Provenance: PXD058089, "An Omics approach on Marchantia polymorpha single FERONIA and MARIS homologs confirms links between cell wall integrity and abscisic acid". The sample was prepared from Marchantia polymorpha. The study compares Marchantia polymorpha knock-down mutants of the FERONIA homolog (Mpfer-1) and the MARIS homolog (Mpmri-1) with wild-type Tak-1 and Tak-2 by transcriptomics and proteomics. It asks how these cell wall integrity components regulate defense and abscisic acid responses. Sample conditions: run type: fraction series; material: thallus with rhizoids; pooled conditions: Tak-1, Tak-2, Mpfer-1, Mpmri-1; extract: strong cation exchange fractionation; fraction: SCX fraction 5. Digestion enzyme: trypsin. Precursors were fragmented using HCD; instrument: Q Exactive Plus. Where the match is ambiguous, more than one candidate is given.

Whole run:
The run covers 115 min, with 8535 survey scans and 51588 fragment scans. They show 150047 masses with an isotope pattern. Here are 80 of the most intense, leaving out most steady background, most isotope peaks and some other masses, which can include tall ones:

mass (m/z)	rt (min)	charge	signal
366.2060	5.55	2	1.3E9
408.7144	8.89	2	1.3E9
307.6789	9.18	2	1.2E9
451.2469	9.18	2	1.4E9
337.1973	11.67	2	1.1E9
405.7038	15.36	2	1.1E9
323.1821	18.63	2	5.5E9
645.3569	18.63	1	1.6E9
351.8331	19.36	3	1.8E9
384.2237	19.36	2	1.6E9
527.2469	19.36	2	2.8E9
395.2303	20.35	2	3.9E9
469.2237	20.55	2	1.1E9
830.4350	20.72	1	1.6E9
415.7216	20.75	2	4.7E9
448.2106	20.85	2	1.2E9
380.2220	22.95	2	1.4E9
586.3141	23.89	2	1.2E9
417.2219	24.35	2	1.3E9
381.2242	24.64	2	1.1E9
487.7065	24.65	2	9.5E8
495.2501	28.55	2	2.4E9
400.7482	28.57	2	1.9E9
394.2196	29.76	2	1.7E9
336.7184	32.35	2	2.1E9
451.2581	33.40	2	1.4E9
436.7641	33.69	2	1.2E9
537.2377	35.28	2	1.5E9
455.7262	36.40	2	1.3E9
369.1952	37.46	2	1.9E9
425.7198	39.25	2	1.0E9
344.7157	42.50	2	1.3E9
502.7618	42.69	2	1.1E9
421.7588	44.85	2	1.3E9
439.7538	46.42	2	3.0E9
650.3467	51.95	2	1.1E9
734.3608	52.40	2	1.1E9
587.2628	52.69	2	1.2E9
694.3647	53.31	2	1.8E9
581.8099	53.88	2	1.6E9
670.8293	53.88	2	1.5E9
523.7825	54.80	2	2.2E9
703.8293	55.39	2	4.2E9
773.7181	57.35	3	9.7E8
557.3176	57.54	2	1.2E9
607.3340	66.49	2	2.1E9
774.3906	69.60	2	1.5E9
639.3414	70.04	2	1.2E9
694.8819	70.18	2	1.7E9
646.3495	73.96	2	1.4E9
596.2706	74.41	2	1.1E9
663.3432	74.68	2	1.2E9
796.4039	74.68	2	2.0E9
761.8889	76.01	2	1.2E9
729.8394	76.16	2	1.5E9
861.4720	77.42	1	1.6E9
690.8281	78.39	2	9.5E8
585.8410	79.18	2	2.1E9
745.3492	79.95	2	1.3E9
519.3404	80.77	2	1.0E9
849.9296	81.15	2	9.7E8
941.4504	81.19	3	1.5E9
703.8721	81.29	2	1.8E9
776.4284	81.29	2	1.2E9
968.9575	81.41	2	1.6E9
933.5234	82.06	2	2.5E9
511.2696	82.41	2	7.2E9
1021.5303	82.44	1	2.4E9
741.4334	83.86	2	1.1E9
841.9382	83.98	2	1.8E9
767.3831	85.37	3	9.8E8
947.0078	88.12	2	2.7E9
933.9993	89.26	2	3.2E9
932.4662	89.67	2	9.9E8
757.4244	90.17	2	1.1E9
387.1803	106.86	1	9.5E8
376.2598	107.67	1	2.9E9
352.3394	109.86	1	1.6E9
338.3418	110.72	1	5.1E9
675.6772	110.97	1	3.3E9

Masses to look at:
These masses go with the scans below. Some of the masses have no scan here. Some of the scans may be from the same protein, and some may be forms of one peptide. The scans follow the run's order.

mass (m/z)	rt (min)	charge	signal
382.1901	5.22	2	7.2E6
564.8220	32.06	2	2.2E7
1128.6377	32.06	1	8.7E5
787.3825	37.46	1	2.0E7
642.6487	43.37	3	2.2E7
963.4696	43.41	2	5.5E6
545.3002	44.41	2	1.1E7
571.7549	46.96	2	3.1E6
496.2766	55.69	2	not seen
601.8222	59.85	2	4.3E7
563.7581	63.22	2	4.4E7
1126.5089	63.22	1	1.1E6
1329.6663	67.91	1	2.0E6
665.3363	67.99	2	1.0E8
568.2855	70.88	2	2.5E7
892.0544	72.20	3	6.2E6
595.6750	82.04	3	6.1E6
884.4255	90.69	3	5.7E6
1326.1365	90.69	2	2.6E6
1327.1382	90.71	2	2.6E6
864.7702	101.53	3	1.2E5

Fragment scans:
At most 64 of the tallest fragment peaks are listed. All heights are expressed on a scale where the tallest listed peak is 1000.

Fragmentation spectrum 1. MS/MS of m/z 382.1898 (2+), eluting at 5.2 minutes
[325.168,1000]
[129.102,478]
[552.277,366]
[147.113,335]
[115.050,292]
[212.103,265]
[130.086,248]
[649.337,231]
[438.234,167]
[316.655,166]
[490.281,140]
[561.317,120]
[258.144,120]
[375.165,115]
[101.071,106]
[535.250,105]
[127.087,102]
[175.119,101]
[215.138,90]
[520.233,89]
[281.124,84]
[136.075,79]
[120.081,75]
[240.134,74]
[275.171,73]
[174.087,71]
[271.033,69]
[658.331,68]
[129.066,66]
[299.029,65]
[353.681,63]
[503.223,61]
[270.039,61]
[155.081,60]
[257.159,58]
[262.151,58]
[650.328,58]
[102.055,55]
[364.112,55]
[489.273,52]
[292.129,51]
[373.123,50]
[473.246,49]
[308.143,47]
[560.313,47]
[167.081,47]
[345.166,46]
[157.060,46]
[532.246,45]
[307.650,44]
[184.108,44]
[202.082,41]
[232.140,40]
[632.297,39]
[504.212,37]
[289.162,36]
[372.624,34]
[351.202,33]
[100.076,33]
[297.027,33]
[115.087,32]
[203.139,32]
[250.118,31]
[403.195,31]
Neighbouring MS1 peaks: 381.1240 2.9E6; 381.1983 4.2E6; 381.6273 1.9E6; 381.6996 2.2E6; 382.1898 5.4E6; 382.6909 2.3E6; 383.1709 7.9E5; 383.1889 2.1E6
Fragment matches: 325.168 y5^2+, 129.102 y1-H2O, 552.277 y4, 147.113 y1, 115.050 b2, 212.103 b3, 130.086 y1-NH3, 438.234 y3, 316.655 y5-NH3^2+, 258.144 y2-NH3, 375.165 int PNY, 101.071 immonium Q, 535.250 y4-NH3, 127.087 int GP-CO, 136.075 immonium Y, 275.171 y2, 353.681 y6^2+, 503.223 int PNYQ, 155.081 int GP, 257.159 y2-H2O, 292.129 int YQ, 345.166 y6-NH3^2+, 184.108 a3, 632.297 y5-NH3
Sequences that fit:
  GGPNYQK	99%
Source protein: ATP citrate synthase (AXG93_4908s1150, A0A176WA76)

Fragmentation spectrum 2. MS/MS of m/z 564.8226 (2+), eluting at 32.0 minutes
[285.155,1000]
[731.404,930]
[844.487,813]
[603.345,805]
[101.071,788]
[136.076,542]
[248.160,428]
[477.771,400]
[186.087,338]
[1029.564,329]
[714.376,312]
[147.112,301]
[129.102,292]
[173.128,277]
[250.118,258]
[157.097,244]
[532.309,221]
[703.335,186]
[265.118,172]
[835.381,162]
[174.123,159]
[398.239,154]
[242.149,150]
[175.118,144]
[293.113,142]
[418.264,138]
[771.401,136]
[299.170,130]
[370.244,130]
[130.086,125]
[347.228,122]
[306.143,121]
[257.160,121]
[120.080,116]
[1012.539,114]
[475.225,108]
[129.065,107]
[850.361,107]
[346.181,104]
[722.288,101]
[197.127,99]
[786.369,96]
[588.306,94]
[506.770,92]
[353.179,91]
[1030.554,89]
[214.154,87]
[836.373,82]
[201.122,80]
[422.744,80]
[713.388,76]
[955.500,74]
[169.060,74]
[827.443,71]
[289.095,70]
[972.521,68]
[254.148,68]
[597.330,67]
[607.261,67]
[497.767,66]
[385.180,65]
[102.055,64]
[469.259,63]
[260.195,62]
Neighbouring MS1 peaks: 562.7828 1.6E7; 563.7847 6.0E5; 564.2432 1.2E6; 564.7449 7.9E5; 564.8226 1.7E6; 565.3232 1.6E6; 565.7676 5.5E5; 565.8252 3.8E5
Fragment matches: 285.155 b3, 731.404 y7, 844.487 y8, 603.345 y6, 101.071 immonium Q, 248.160 y2, 477.771 y9-H2O^2+, 186.087 int GQ, 1029.564 y10, 714.376 y7-NH3, 147.112 y1, 129.102 a2, 173.128 int VT-CO, 157.097 b2, 532.309 y5, 398.239 b4, 242.149 int QL, 418.264 y4, 299.170 int GQL, 370.244 a4, 130.086 y1-NH3, 347.228 y3, 257.160 a3, 1012.539 y10-NH3, 506.770 y10-NH3^2+, 214.154 int QL-CO, 201.122 int VT, 422.744 y8^2+, 713.388 y7-H2O, 597.330 b6, 385.180 int QANA
Sequences that fit:
  VGQLQANAVTK	99%
Source protein: Uncharacterized protein (AXG93_3128s1140, A0A176WED1)

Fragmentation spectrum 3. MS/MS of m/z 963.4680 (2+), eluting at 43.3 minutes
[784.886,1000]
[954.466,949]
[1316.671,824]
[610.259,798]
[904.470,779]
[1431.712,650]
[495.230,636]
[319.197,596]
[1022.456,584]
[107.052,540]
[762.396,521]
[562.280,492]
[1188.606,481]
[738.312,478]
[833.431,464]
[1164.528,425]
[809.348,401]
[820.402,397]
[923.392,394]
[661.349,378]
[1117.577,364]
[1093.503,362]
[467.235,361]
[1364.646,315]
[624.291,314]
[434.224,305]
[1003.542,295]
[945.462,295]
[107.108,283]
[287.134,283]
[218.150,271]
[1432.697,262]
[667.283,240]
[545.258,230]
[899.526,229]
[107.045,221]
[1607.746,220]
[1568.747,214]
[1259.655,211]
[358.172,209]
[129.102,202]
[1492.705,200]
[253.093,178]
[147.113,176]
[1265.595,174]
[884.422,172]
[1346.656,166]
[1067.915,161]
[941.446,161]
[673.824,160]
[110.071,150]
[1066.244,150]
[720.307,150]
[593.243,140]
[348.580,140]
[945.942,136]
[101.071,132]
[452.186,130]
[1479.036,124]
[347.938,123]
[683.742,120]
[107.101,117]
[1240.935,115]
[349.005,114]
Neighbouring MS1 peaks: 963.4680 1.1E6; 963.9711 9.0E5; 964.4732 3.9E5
Fragment matches: 784.886 y16^2+, 954.466 p-H2O^2+, 1316.671 y14, 610.259 b6, 904.470 y9, 1431.712 y15, 495.230 b5, 319.197 y3, 1022.456 b11, 762.396 y7, 562.280 y5, 1188.606 y12, 738.312 b8, 833.431 y8, 1164.528 b13, 809.348 b9, 820.402 y17^2+, 923.392 b10, 661.349 y6, 1117.577 y11, 1093.503 b12, 467.235 a5, 1364.646 b15, 624.291 b14-H2O^2+, 434.224 y4, 1003.542 y10, 287.134 b3, 218.150 y2, 667.283 b7, 545.258 y5-NH3, 1607.746 b17, 1568.747 y16, 1259.655 y13, 358.172 b4, 129.102 y1-H2O, 1492.705 b16, 253.093 int HD, 147.113 y1, 1265.595 b14, 884.422 y18^2+, 1346.656 b15-H2O, 673.824 b15-H2O^2+, 110.071 immonium H, 720.307 b8-H2O, 101.071 immonium Q, 452.186 int QAHD
Sequences that fit:
  TGQAHDGAANVAATVQDTAK	99%
Source protein: Uncharacterized protein (AXG93_1793s1050, A0A176WIN1)

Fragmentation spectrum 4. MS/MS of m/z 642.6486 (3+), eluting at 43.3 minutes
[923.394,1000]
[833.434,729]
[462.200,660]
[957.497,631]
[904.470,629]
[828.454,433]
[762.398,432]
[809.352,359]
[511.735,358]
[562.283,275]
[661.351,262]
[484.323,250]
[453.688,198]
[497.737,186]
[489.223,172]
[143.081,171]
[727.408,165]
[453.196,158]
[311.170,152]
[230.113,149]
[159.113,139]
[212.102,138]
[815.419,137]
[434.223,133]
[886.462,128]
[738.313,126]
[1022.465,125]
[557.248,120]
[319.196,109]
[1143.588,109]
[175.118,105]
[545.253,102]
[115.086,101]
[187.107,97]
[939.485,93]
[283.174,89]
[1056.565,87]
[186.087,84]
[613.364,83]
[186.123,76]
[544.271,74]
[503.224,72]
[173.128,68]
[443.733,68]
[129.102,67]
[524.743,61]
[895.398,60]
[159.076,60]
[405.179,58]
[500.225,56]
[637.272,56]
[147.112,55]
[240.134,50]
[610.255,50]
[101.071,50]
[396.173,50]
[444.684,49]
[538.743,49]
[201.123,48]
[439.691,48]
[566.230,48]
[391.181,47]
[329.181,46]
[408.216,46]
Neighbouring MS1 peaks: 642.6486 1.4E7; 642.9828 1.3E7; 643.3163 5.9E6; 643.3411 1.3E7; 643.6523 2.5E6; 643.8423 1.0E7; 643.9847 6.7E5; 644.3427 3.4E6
Same neutral mass as scan 3, in a different charge state and at about the same time. The peaks in common include scan 3's y1, y3, y4, y5, y6, y7, y8 and y9.
Fragment matches: 923.394 b10, 833.434 y8, 462.200 b10^2+, 904.470 y9, 762.398 y7, 809.352 b9, 511.735 b11^2+, 562.283 y5, 661.351 y6, 453.688 b10-NH3^2+, 143.081 int AA, 453.196 b10-H2O^2+, 311.170 int TVQ-H2O, 815.419 y8-H2O, 434.223 y4, 886.462 y9-H2O, 738.313 b8, 1022.465 b11, 319.196 y3, 545.253 y5-NH3, 115.086 int AA-CO, 186.087 int GQ, 544.271 y5-H2O, 503.224 b11-NH3^2+, 443.733 y9-H2O^2+, 129.102 y1-H2O, 895.398 a10, 159.076 b2, 405.179 b9^2+, 147.112 y1, 610.255 b6, 101.071 immonium Q, 396.173 b9-H2O^2+, 538.743 b12-NH3^2+, 201.123 y2-NH3, 329.181 int TVQ, 408.216 y8-H2O^2+
Sequences that fit:
  TGQAHDGAANVAATVQDTAK	98%
Source protein: Uncharacterized protein (AXG93_1793s1050, A0A176WIN1)

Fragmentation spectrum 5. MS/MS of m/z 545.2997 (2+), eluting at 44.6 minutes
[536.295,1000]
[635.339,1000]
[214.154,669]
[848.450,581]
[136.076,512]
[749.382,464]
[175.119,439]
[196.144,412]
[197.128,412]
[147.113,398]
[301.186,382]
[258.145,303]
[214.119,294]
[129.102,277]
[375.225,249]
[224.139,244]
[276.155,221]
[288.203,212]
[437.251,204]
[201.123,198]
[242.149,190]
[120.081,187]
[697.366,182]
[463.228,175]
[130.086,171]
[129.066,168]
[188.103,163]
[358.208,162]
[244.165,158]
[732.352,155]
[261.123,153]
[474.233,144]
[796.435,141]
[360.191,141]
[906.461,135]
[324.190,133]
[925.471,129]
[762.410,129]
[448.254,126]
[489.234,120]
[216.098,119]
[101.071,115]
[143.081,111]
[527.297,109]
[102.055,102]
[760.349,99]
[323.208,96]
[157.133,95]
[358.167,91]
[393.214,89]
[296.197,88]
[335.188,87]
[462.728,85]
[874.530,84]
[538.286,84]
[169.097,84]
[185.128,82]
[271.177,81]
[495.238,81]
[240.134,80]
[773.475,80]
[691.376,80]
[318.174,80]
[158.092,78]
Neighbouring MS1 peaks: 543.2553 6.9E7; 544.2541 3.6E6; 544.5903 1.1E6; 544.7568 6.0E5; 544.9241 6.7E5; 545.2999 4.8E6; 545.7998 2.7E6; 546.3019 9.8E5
Fragment matches: 536.295 p-H2O^2+, 635.339 y5, 214.154 a2, 848.450 y7, 136.076 immonium Y, 749.382 y6, 147.113 y1, 258.145 y2-H2O, 214.119 int VN, 129.102 y1-H2O, 375.225 y3, 224.139 b2-H2O, 276.155 y2, 437.251 b4-H2O, 242.149 b2, 697.366 b6-H2O, 130.086 y1-NH3, 732.352 y6-NH3, 261.123 int PY, 474.233 int VNPY, 796.435 b7-H2O, 360.191 int PYV, 324.190 b3-NH3, 925.471 b8-H2O, 489.234 int PYVE, 101.071 a1, 102.055 immonium E, 323.208 b3-H2O, 538.286 y4, 318.174 y5^2+
Sequences that fit:
  QIVNPYVEK	99%
Source protein: Uncharacterized protein (AXG93_3128s1140, A0A176WED1)
Apparently also in the isolation window: IAGSAAATATTR/2 at m/z 545.80, with 175.119 y1, 185.128 b2, 448.254 y4, 691.376 y7, 762.410 y8, 906.461 y10

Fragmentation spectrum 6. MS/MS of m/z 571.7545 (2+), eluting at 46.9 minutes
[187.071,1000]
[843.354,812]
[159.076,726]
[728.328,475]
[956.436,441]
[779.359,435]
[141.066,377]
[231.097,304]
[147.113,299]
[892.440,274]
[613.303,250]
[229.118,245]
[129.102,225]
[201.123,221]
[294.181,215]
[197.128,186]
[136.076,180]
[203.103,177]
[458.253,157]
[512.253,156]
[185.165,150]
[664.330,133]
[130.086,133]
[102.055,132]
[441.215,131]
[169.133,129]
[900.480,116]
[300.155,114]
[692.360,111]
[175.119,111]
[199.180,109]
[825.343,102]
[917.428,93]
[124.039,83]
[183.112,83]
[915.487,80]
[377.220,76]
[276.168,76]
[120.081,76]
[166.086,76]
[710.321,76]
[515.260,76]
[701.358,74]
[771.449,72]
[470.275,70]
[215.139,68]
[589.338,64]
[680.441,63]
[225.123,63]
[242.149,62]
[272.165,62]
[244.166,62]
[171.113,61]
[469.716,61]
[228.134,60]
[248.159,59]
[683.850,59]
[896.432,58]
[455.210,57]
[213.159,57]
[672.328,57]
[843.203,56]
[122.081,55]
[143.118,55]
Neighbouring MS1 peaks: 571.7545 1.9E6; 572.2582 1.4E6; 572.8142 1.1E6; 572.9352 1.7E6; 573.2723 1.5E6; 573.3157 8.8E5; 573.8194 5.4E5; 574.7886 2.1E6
Fragment matches: 187.071 b2, 843.354 y7, 159.076 a2, 728.328 y6, 956.436 y8, 779.359 y7-CH4SO, 147.113 y1, 892.440 y8-CH4SO, 613.303 y5, 229.118 int LD, 129.102 y1-H2O, 201.123 int LD-CO, 294.181 y2, 512.253 y4, 664.330 y6-CH4SO, 130.086 y1-NH3, 102.055 immonium E, 441.215 y3, 300.155 b3, 825.343 y7-H2O, 377.220 y3-CH4SO, 276.168 y2-H2O, 120.081 immonium F, 710.321 y6-H2O, 469.716 y8-H2O^2+
Sequences that fit:
  GELDDTAM[Oxidation]FK	99%
Source protein: ATP citrate synthase (AXG93_4908s1150, A0A176WA76)

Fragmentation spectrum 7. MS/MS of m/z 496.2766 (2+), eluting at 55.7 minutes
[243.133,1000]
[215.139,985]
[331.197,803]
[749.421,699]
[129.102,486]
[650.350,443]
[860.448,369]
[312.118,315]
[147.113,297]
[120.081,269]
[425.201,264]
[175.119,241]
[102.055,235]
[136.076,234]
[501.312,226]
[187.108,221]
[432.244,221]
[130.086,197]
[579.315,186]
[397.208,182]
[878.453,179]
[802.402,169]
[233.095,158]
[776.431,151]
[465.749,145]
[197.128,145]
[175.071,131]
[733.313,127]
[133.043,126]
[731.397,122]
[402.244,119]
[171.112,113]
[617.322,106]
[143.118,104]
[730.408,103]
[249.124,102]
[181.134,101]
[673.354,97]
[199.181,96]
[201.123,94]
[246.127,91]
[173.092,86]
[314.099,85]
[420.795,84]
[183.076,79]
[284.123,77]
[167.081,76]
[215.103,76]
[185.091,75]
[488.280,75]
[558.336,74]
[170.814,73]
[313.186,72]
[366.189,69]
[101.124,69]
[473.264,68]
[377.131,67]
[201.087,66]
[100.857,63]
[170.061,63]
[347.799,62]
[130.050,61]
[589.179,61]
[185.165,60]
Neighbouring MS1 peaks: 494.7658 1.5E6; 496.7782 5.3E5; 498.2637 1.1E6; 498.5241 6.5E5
Fragment matches: 243.133 b2, 215.139 a2, 331.197 y3, 749.421 y7, 129.102 y1-H2O, 650.350 y6, 860.448 y8-H2O, 147.113 y1, 120.081 immonium F, 102.055 immonium E, 432.244 y4, 130.086 y1-NH3, 579.315 y5, 878.453 y8, 171.112 int VA, 143.118 int VA-CO, 249.124 int FT, 167.081 int PS-H2O, 185.091 int PS, 313.186 y3-H2O
Sequences that fit:
  LEVAFTPSK	99%
Source protein: Uroporphyrinogen-III synthase (AXG93_464s1180, A0A176WRC4)

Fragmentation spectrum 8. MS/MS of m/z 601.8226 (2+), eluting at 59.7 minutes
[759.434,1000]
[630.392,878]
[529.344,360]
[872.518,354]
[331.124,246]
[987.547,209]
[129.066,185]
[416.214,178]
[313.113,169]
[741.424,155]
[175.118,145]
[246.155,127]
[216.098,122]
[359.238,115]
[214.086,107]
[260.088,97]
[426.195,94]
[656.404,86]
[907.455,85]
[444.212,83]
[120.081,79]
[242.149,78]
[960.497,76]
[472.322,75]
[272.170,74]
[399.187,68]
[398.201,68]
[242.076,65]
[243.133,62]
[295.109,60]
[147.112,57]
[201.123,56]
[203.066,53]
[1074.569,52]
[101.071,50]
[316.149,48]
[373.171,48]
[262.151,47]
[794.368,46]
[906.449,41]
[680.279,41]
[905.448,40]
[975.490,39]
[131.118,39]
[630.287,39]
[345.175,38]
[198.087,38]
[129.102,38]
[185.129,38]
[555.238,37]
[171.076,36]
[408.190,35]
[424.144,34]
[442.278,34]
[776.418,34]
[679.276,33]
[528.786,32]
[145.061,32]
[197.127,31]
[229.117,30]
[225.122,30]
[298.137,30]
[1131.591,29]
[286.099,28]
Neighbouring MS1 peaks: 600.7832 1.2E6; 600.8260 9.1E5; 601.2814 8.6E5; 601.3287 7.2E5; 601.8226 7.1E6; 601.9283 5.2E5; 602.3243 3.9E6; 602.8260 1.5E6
Fragment matches: 759.434 y7, 630.392 y6, 529.344 y5, 872.518 y8, 331.124 b4, 987.547 y9, 129.066 b2, 416.214 a5, 313.113 b4-H2O, 741.424 y7-H2O, 175.118 y1, 246.155 y2, 216.098 b3, 359.238 y3, 260.088 int GSD, 426.195 b5-H2O, 444.212 b5, 472.322 y4, 242.076 int GSD-H2O, 243.133 int LE, 201.123 int DL-CO, 203.066 int SD, 1074.569 y10, 101.071 a2, 316.149 int SDL, 373.171 int GSDL, 198.087 b3-H2O, 185.129 int IA, 555.238 b6-H2O, 528.786 y10-H2O^2+, 145.061 int GS, 229.117 int DL, 225.122 int LE-H2O, 298.137 int SDL-H2O, 1131.591 y11
Sequences that fit:
  AGSDLETGLIAR	99%
Source protein: Uroporphyrinogen-III synthase (AXG93_464s1180, A0A176WRC4)

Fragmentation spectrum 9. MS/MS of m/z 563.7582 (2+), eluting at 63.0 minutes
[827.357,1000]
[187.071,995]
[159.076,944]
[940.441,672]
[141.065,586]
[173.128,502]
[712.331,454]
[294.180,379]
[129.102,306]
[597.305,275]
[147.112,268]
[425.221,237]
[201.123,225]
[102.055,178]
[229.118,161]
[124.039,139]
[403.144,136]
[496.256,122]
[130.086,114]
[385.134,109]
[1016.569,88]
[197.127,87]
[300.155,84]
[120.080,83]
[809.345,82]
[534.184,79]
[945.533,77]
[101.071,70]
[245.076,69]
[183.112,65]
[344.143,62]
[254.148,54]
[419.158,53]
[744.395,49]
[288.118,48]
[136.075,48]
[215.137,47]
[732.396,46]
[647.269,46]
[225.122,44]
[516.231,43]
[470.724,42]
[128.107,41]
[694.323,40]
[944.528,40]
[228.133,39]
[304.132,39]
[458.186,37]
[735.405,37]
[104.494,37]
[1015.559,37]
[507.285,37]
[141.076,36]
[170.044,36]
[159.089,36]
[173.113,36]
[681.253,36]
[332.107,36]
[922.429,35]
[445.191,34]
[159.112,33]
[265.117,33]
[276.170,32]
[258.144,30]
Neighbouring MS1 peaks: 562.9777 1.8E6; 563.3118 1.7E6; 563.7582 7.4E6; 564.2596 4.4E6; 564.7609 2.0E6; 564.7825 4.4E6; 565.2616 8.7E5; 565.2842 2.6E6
Against scan 6, this peptide measures about 15.99 Da lighter. Shared peaks include that scan's b2, b3, y1 and y2. Shifted by that mass: scan 6's y3 to 425.221, y4 to 496.256, y5 to 597.305, y6 to 712.331, y7 to 827.357.
Fragment matches: 827.357 y7, 187.071 b2, 159.076 a2, 940.441 y8, 712.331 y6, 294.180 y2, 129.102 y1-H2O, 597.305 y5, 147.112 y1, 425.221 y3, 201.123 int LD-CO, 102.055 immonium E, 229.118 int LD, 403.144 int DDTA, 496.256 y4, 130.086 y1-NH3, 300.155 b3, 120.080 immonium F, 809.345 y7-H2O, 344.143 int LDD, 419.158 int DTAM, 288.118 int DTA, 470.724 y8^2+, 694.323 y6-H2O, 304.132 int TAM, 332.107 int DDT, 922.429 y8-H2O, 445.191 int LDDT, 276.170 y2-H2O
Sequences that fit:
  GELDDTAMFK	99%
Source protein: ATP citrate synthase (AXG93_4908s1150, A0A176WA76)

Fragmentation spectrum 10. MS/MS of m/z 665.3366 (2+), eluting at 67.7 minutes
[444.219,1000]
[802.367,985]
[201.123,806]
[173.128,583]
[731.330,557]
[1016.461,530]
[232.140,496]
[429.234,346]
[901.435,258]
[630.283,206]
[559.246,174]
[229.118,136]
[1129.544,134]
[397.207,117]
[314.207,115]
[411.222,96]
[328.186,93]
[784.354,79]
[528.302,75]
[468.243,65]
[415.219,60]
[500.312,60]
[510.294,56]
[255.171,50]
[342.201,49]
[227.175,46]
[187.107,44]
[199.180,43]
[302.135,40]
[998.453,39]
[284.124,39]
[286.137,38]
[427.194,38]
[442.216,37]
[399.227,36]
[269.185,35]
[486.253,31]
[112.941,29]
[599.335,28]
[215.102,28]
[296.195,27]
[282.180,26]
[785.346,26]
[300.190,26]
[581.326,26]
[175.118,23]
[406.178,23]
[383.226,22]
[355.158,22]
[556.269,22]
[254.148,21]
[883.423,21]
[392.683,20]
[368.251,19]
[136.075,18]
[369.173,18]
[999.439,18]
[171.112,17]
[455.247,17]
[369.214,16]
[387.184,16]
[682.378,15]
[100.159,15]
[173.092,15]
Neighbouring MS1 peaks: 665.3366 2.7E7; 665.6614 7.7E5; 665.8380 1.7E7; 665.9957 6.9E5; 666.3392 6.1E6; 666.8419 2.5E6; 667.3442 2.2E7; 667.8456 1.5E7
Fragment matches: 444.219 y4, 802.367 y8, 201.123 b2, 173.128 a2, 731.330 y7, 1016.461 y10, 232.140 y2, 429.234 b4, 901.435 y9, 630.283 y6, 559.246 y5, 229.118 int ID, 1129.544 y11, 314.207 b3, 411.222 b4-H2O, 328.186 int IDV, 784.354 y8-H2O, 528.302 b5, 510.294 b5-H2O, 342.201 int LID, 227.175 int LI, 187.107 int DV-CO, 199.180 int LI-CO, 998.453 y10-H2O, 284.124 int ADP, 286.137 int DVA, 427.194 y4-NH3, 442.216 y9-H2O^2+, 599.335 b6, 215.102 int DV, 296.195 b3-H2O, 785.346 y8-NH3, 581.326 b6-H2O, 175.118 y1, 556.269 y11-H2O^2+, 883.423 y9-H2O, 392.683 y8-H2O^2+, 999.439 y10-NH3, 171.112 int VA, 387.184 int DVAT, 682.378 b7-H2O, 173.092 int AT
Sequences that fit:
  SLIDVATADPDGR	99%
Source protein: ATP citrate synthase (AXG93_4908s1150, A0A176WA76)

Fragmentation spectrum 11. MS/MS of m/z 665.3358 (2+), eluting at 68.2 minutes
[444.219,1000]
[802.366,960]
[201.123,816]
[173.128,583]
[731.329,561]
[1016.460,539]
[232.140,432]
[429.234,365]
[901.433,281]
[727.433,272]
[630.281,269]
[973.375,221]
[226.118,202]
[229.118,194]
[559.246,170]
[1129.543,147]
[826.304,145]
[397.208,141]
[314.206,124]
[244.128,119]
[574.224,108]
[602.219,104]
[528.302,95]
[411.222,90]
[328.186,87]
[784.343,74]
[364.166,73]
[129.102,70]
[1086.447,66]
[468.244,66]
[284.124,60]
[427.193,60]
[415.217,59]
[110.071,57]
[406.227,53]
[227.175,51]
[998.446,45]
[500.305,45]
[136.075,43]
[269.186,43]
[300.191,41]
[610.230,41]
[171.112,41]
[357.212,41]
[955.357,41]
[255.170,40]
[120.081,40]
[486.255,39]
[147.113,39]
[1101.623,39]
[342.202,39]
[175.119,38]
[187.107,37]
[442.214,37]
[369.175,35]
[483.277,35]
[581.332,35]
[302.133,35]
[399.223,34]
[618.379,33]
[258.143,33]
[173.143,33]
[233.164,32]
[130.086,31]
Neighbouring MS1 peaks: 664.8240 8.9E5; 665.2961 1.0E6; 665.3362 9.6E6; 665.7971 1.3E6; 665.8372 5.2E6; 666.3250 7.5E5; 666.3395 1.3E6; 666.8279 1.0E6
The same precursor as scan 10. Recurring here: scan 10's y4, y5, y6, y7, y8, y9, y10 and y11.
Fragment matches: 444.219 y4, 802.366 y8, 201.123 b2, 173.128 a2, 731.329 y7, 1016.460 y10, 232.140 y2, 429.234 b4, 901.433 y9, 630.281 y6, 226.118 int ATA-H2O, 229.118 int ID, 559.246 y5, 1129.543 y11, 314.206 b3, 244.128 int ATA, 528.302 b5, 411.222 b4-H2O, 328.186 int IDV, 284.124 int ADP, 427.193 y4-NH3, 227.175 int LI, 998.446 y10-H2O, 500.305 a5, 171.112 int VA, 342.202 int LID, 175.119 y1, 442.214 y9-H2O^2+, 581.332 b6-H2O, 399.223 int IDVA
Sequences that fit:
  SLIDVATADPDGR	99%
Source protein: ATP citrate synthase (AXG93_4908s1150, A0A176WA76)

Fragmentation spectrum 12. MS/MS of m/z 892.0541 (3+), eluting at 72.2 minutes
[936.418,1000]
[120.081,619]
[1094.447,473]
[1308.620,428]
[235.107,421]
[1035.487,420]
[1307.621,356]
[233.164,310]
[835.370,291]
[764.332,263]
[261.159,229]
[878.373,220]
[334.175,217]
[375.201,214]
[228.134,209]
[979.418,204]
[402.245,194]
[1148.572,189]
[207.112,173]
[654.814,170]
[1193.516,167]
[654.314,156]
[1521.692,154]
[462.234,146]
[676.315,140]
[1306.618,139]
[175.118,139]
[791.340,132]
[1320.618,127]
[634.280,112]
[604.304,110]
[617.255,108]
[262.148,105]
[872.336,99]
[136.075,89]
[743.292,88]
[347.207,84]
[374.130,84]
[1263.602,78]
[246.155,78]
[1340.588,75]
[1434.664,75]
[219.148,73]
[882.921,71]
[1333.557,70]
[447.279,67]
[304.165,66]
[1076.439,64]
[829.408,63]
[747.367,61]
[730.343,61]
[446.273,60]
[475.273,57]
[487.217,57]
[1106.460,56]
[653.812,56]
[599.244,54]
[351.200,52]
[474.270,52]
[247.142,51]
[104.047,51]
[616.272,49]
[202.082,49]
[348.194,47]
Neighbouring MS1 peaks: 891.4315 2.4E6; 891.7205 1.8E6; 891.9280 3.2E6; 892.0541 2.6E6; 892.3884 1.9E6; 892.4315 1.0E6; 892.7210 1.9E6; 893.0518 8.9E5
Fragment matches: no ion series assigned
Sequences that fit: none found

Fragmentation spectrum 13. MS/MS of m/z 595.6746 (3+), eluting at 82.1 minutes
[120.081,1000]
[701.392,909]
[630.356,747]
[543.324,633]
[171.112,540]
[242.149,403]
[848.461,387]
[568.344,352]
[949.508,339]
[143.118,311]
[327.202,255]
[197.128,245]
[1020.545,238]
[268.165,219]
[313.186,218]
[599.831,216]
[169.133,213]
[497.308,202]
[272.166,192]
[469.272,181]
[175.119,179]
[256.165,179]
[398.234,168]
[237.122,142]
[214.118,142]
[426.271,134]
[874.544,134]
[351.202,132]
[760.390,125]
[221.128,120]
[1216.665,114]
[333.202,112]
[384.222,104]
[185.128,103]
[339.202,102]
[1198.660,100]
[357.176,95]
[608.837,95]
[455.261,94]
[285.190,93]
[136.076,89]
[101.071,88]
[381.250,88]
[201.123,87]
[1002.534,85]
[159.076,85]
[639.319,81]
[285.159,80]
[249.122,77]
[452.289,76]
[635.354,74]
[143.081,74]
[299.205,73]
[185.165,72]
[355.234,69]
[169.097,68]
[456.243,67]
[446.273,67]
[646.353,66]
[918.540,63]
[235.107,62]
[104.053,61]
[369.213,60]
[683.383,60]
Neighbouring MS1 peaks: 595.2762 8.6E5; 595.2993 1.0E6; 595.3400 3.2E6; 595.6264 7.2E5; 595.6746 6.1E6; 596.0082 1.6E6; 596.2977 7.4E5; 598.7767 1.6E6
Fragment matches: 120.081 immonium F, 701.392 y7, 630.356 y6, 543.324 y5, 171.112 b2, 242.149 b3, 848.461 y8, 568.344 b7, 949.508 y9, 143.118 a2, 327.202 int AAAL, 197.128 int PV, 1020.545 y10, 268.165 int APV, 313.186 b4, 599.831 y12-H2O^2+, 169.133 int PV-CO, 497.308 b6, 272.166 y5^2+, 175.119 y1, 256.165 int AAL, 214.118 int AAA, 426.271 b5, 351.202 y7^2+, 221.128 int TF-CO, 1216.665 y12, 185.128 int AL, 339.202 int AAPV, 1198.660 y12-H2O, 357.176 int ASPT, 608.837 y12^2+, 285.190 a4, 1002.534 y10-H2O, 159.076 int AS, 249.122 int TF, 635.354 y13-H2O^2+, 143.081 int AA, 169.097 int AP, 446.273 y4, 918.540 b11-H2O, 369.213 int PVAT, 683.383 y7-H2O
Sequences that fit:
  VAAALAAPVATFASPTAVR at M+1	99%
Source protein: Uroporphyrinogen-III synthase (AXG93_464s1180, A0A176WRC4)

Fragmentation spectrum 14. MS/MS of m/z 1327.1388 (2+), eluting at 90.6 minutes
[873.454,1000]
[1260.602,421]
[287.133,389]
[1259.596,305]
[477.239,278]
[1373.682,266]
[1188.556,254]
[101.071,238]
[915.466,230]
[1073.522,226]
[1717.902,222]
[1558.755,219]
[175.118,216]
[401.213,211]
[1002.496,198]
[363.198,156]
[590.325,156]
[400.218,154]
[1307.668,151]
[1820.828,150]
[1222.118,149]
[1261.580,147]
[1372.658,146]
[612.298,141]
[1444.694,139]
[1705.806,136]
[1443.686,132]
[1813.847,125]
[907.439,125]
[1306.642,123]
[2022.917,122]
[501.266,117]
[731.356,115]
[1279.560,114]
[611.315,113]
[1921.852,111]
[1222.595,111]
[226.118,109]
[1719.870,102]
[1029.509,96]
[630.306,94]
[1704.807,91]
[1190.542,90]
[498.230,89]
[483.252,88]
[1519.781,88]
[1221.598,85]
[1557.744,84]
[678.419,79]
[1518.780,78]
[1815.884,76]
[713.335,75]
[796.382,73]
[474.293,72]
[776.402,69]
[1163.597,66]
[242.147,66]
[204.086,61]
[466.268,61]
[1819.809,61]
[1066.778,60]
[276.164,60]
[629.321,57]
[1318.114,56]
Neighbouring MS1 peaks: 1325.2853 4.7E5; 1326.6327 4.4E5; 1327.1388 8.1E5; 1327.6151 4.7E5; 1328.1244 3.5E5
Fragment matches: 873.454 y7, 1260.602 y11 13C, 287.133 b3, 1259.596 y11, 477.239 y4, 1188.556 y10, 101.071 immonium Q, 1073.522 y9, 1558.755 y14 13C, 175.118 y1, 1002.496 y8, 363.198 y3, 590.325 y5, 400.218 b4, 1261.580 b12-H2O, 612.298 b6-H2O, 1705.806 y15 13C, 501.266 b5, 731.356 b7, 1279.560 b12, 630.306 b6, 1704.807 y15, 1190.542 b11-H2O, 483.252 b5-H2O, 1557.744 y14, 713.335 b7-H2O, 776.402 y6, 242.147 int QI, 276.164 y2
Sequences that fit:
  SAQITETTDFNALADAEPWLNSTR at M+2	55%
  SAQITETTDFN[Deamidated]ALADAEPWLNSTR at M+1	40%
Source protein: ATP citrate synthase (AXG93_4908s1150, A0A176WA76)

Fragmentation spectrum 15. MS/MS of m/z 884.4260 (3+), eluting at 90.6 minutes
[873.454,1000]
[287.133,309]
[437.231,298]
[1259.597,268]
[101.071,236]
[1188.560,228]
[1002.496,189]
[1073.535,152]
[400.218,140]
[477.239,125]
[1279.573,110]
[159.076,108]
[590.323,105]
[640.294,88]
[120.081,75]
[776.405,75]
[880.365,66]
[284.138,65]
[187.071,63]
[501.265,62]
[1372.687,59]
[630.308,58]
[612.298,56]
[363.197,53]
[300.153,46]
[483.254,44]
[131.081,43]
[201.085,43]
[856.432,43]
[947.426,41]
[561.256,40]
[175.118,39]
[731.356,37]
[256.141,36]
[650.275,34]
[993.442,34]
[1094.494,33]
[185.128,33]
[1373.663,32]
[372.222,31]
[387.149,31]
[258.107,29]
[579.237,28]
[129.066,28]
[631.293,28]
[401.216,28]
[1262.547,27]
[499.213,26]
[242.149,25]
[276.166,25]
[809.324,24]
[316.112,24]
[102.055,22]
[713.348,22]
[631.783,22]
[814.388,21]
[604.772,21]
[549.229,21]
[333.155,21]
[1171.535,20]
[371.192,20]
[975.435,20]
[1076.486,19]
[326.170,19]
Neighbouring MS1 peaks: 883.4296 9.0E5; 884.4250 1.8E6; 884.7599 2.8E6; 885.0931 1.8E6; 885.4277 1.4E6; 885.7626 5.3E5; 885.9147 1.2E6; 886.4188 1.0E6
Fragment matches: 873.454 y7, 287.133 b3, 437.231 y7^2+, 1259.597 y11, 101.071 immonium Q, 1188.560 y10, 1002.496 y8, 1073.535 y9, 400.218 b4, 477.239 y4, 1279.573 b12, 159.076 b2, 590.323 y5, 120.081 immonium F, 776.405 y6, 284.138 int PW, 187.071 int AD, 501.265 b5, 1372.687 y12, 630.308 b6, 612.298 b6-H2O, 363.197 y3, 300.153 int LAD, 483.254 b5-H2O, 131.081 a2, 201.085 int AE, 856.432 y7-NH3, 947.426 b9, 175.118 y1, 731.356 b7, 256.141 int PW-CO, 1094.494 b10, 185.128 int AL, 372.222 a4, 387.149 int ADAE, 258.107 int ADA, 1262.547 b12-NH3, 242.149 int QI, 276.166 y2, 316.112 int DAE, 102.055 immonium E, 713.348 b7-H2O, 814.388 b8-H2O, 333.155 int FNA, 1171.535 y10-NH3, 371.192 int ALAD, 1076.486 b10-H2O
Sequences that fit:
  SAQITETTDFNALADAEPWLNSTR	99%
Source protein: ATP citrate synthase (AXG93_4908s1150, A0A176WA76)

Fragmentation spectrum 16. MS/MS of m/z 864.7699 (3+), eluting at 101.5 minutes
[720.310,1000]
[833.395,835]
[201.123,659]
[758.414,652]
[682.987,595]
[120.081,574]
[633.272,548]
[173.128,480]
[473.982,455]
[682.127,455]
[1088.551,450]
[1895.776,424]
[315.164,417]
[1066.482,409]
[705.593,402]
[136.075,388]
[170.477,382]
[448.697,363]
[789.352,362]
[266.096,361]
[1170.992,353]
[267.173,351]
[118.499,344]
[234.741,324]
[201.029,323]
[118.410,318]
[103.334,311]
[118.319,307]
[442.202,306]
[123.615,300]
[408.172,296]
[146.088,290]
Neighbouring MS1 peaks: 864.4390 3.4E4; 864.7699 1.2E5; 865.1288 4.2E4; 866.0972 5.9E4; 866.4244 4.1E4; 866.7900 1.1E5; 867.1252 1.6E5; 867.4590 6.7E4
Fragment matches: no ion series assigned
Sequences that fit: no peptide assigned

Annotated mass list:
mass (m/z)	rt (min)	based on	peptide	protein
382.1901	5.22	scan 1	GGPNYQK	ATP citrate synthase (A0A176WA76)
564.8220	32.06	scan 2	VGQLQANAVTK	Uncharacterized protein (A0A176WED1)
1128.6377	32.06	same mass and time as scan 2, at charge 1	VGQLQANAVTK	Uncharacterized protein (A0A176WED1)
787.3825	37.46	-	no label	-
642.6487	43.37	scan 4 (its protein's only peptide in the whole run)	TGQAHDGAANVAATVQDTAK	Uncharacterized protein (A0A176WIN1) (rests on one peptide)
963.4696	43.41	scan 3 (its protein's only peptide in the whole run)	TGQAHDGAANVAATVQDTAK	Uncharacterized protein (A0A176WIN1) (rests on one peptide)
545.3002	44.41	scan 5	QIVNPYVEK	Uncharacterized protein (A0A176WED1)
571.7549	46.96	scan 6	GELDDTAM[Oxidation]FK	ATP citrate synthase (A0A176WA76)
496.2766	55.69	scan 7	LEVAFTPSK	Uroporphyrinogen-III synthase (A0A176WRC4)
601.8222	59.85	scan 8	AGSDLETGLIAR	Uroporphyrinogen-III synthase (A0A176WRC4)
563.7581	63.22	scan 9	GELDDTAMFK	ATP citrate synthase (A0A176WA76)
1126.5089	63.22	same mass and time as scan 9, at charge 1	GELDDTAMFK	ATP citrate synthase (A0A176WA76)
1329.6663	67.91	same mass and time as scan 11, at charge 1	SLIDVATADPDGR	ATP citrate synthase (A0A176WA76)
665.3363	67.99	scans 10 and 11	SLIDVATADPDGR	ATP citrate synthase (A0A176WA76)
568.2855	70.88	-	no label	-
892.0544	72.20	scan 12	no label	-
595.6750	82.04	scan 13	VAAALAAPVATFASPTAVR at M+1	Uroporphyrinogen-III synthase (A0A176WRC4)
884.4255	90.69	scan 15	SAQITETTDFNALADAEPWLNSTR	ATP citrate synthase (A0A176WA76)
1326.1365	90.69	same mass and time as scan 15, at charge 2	SAQITETTDFNALADAEPWLNSTR	ATP citrate synthase (A0A176WA76)
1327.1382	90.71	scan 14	SAQITETTDFNALADAEPWLNSTR at M+2 (uncertain)	ATP citrate synthase (A0A176WA76)
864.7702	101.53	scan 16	no label	-

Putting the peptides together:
- Scans 1, 6, 9, 10, 11, 14 and 15: 4 peptides of ATP citrate synthase (AXG93_4908s1150, A0A176WA76). These scans cover residues 31-54, 216-225, 319-331 and 377-383 of its 423 residues.
- Scans 2 and 5: 2 peptides of Uncharacterized protein (AXG93_3128s1140, A0A176WED1). These scans cover residues 273-283 and 408-416 of its 508 residues.
- Scans 7, 8 and 13: 3 peptides of Uroporphyrinogen-III synthase (AXG93_464s1180, A0A176WRC4). These scans cover residues 174-182, 210-221 and 244-262 of its 491 residues.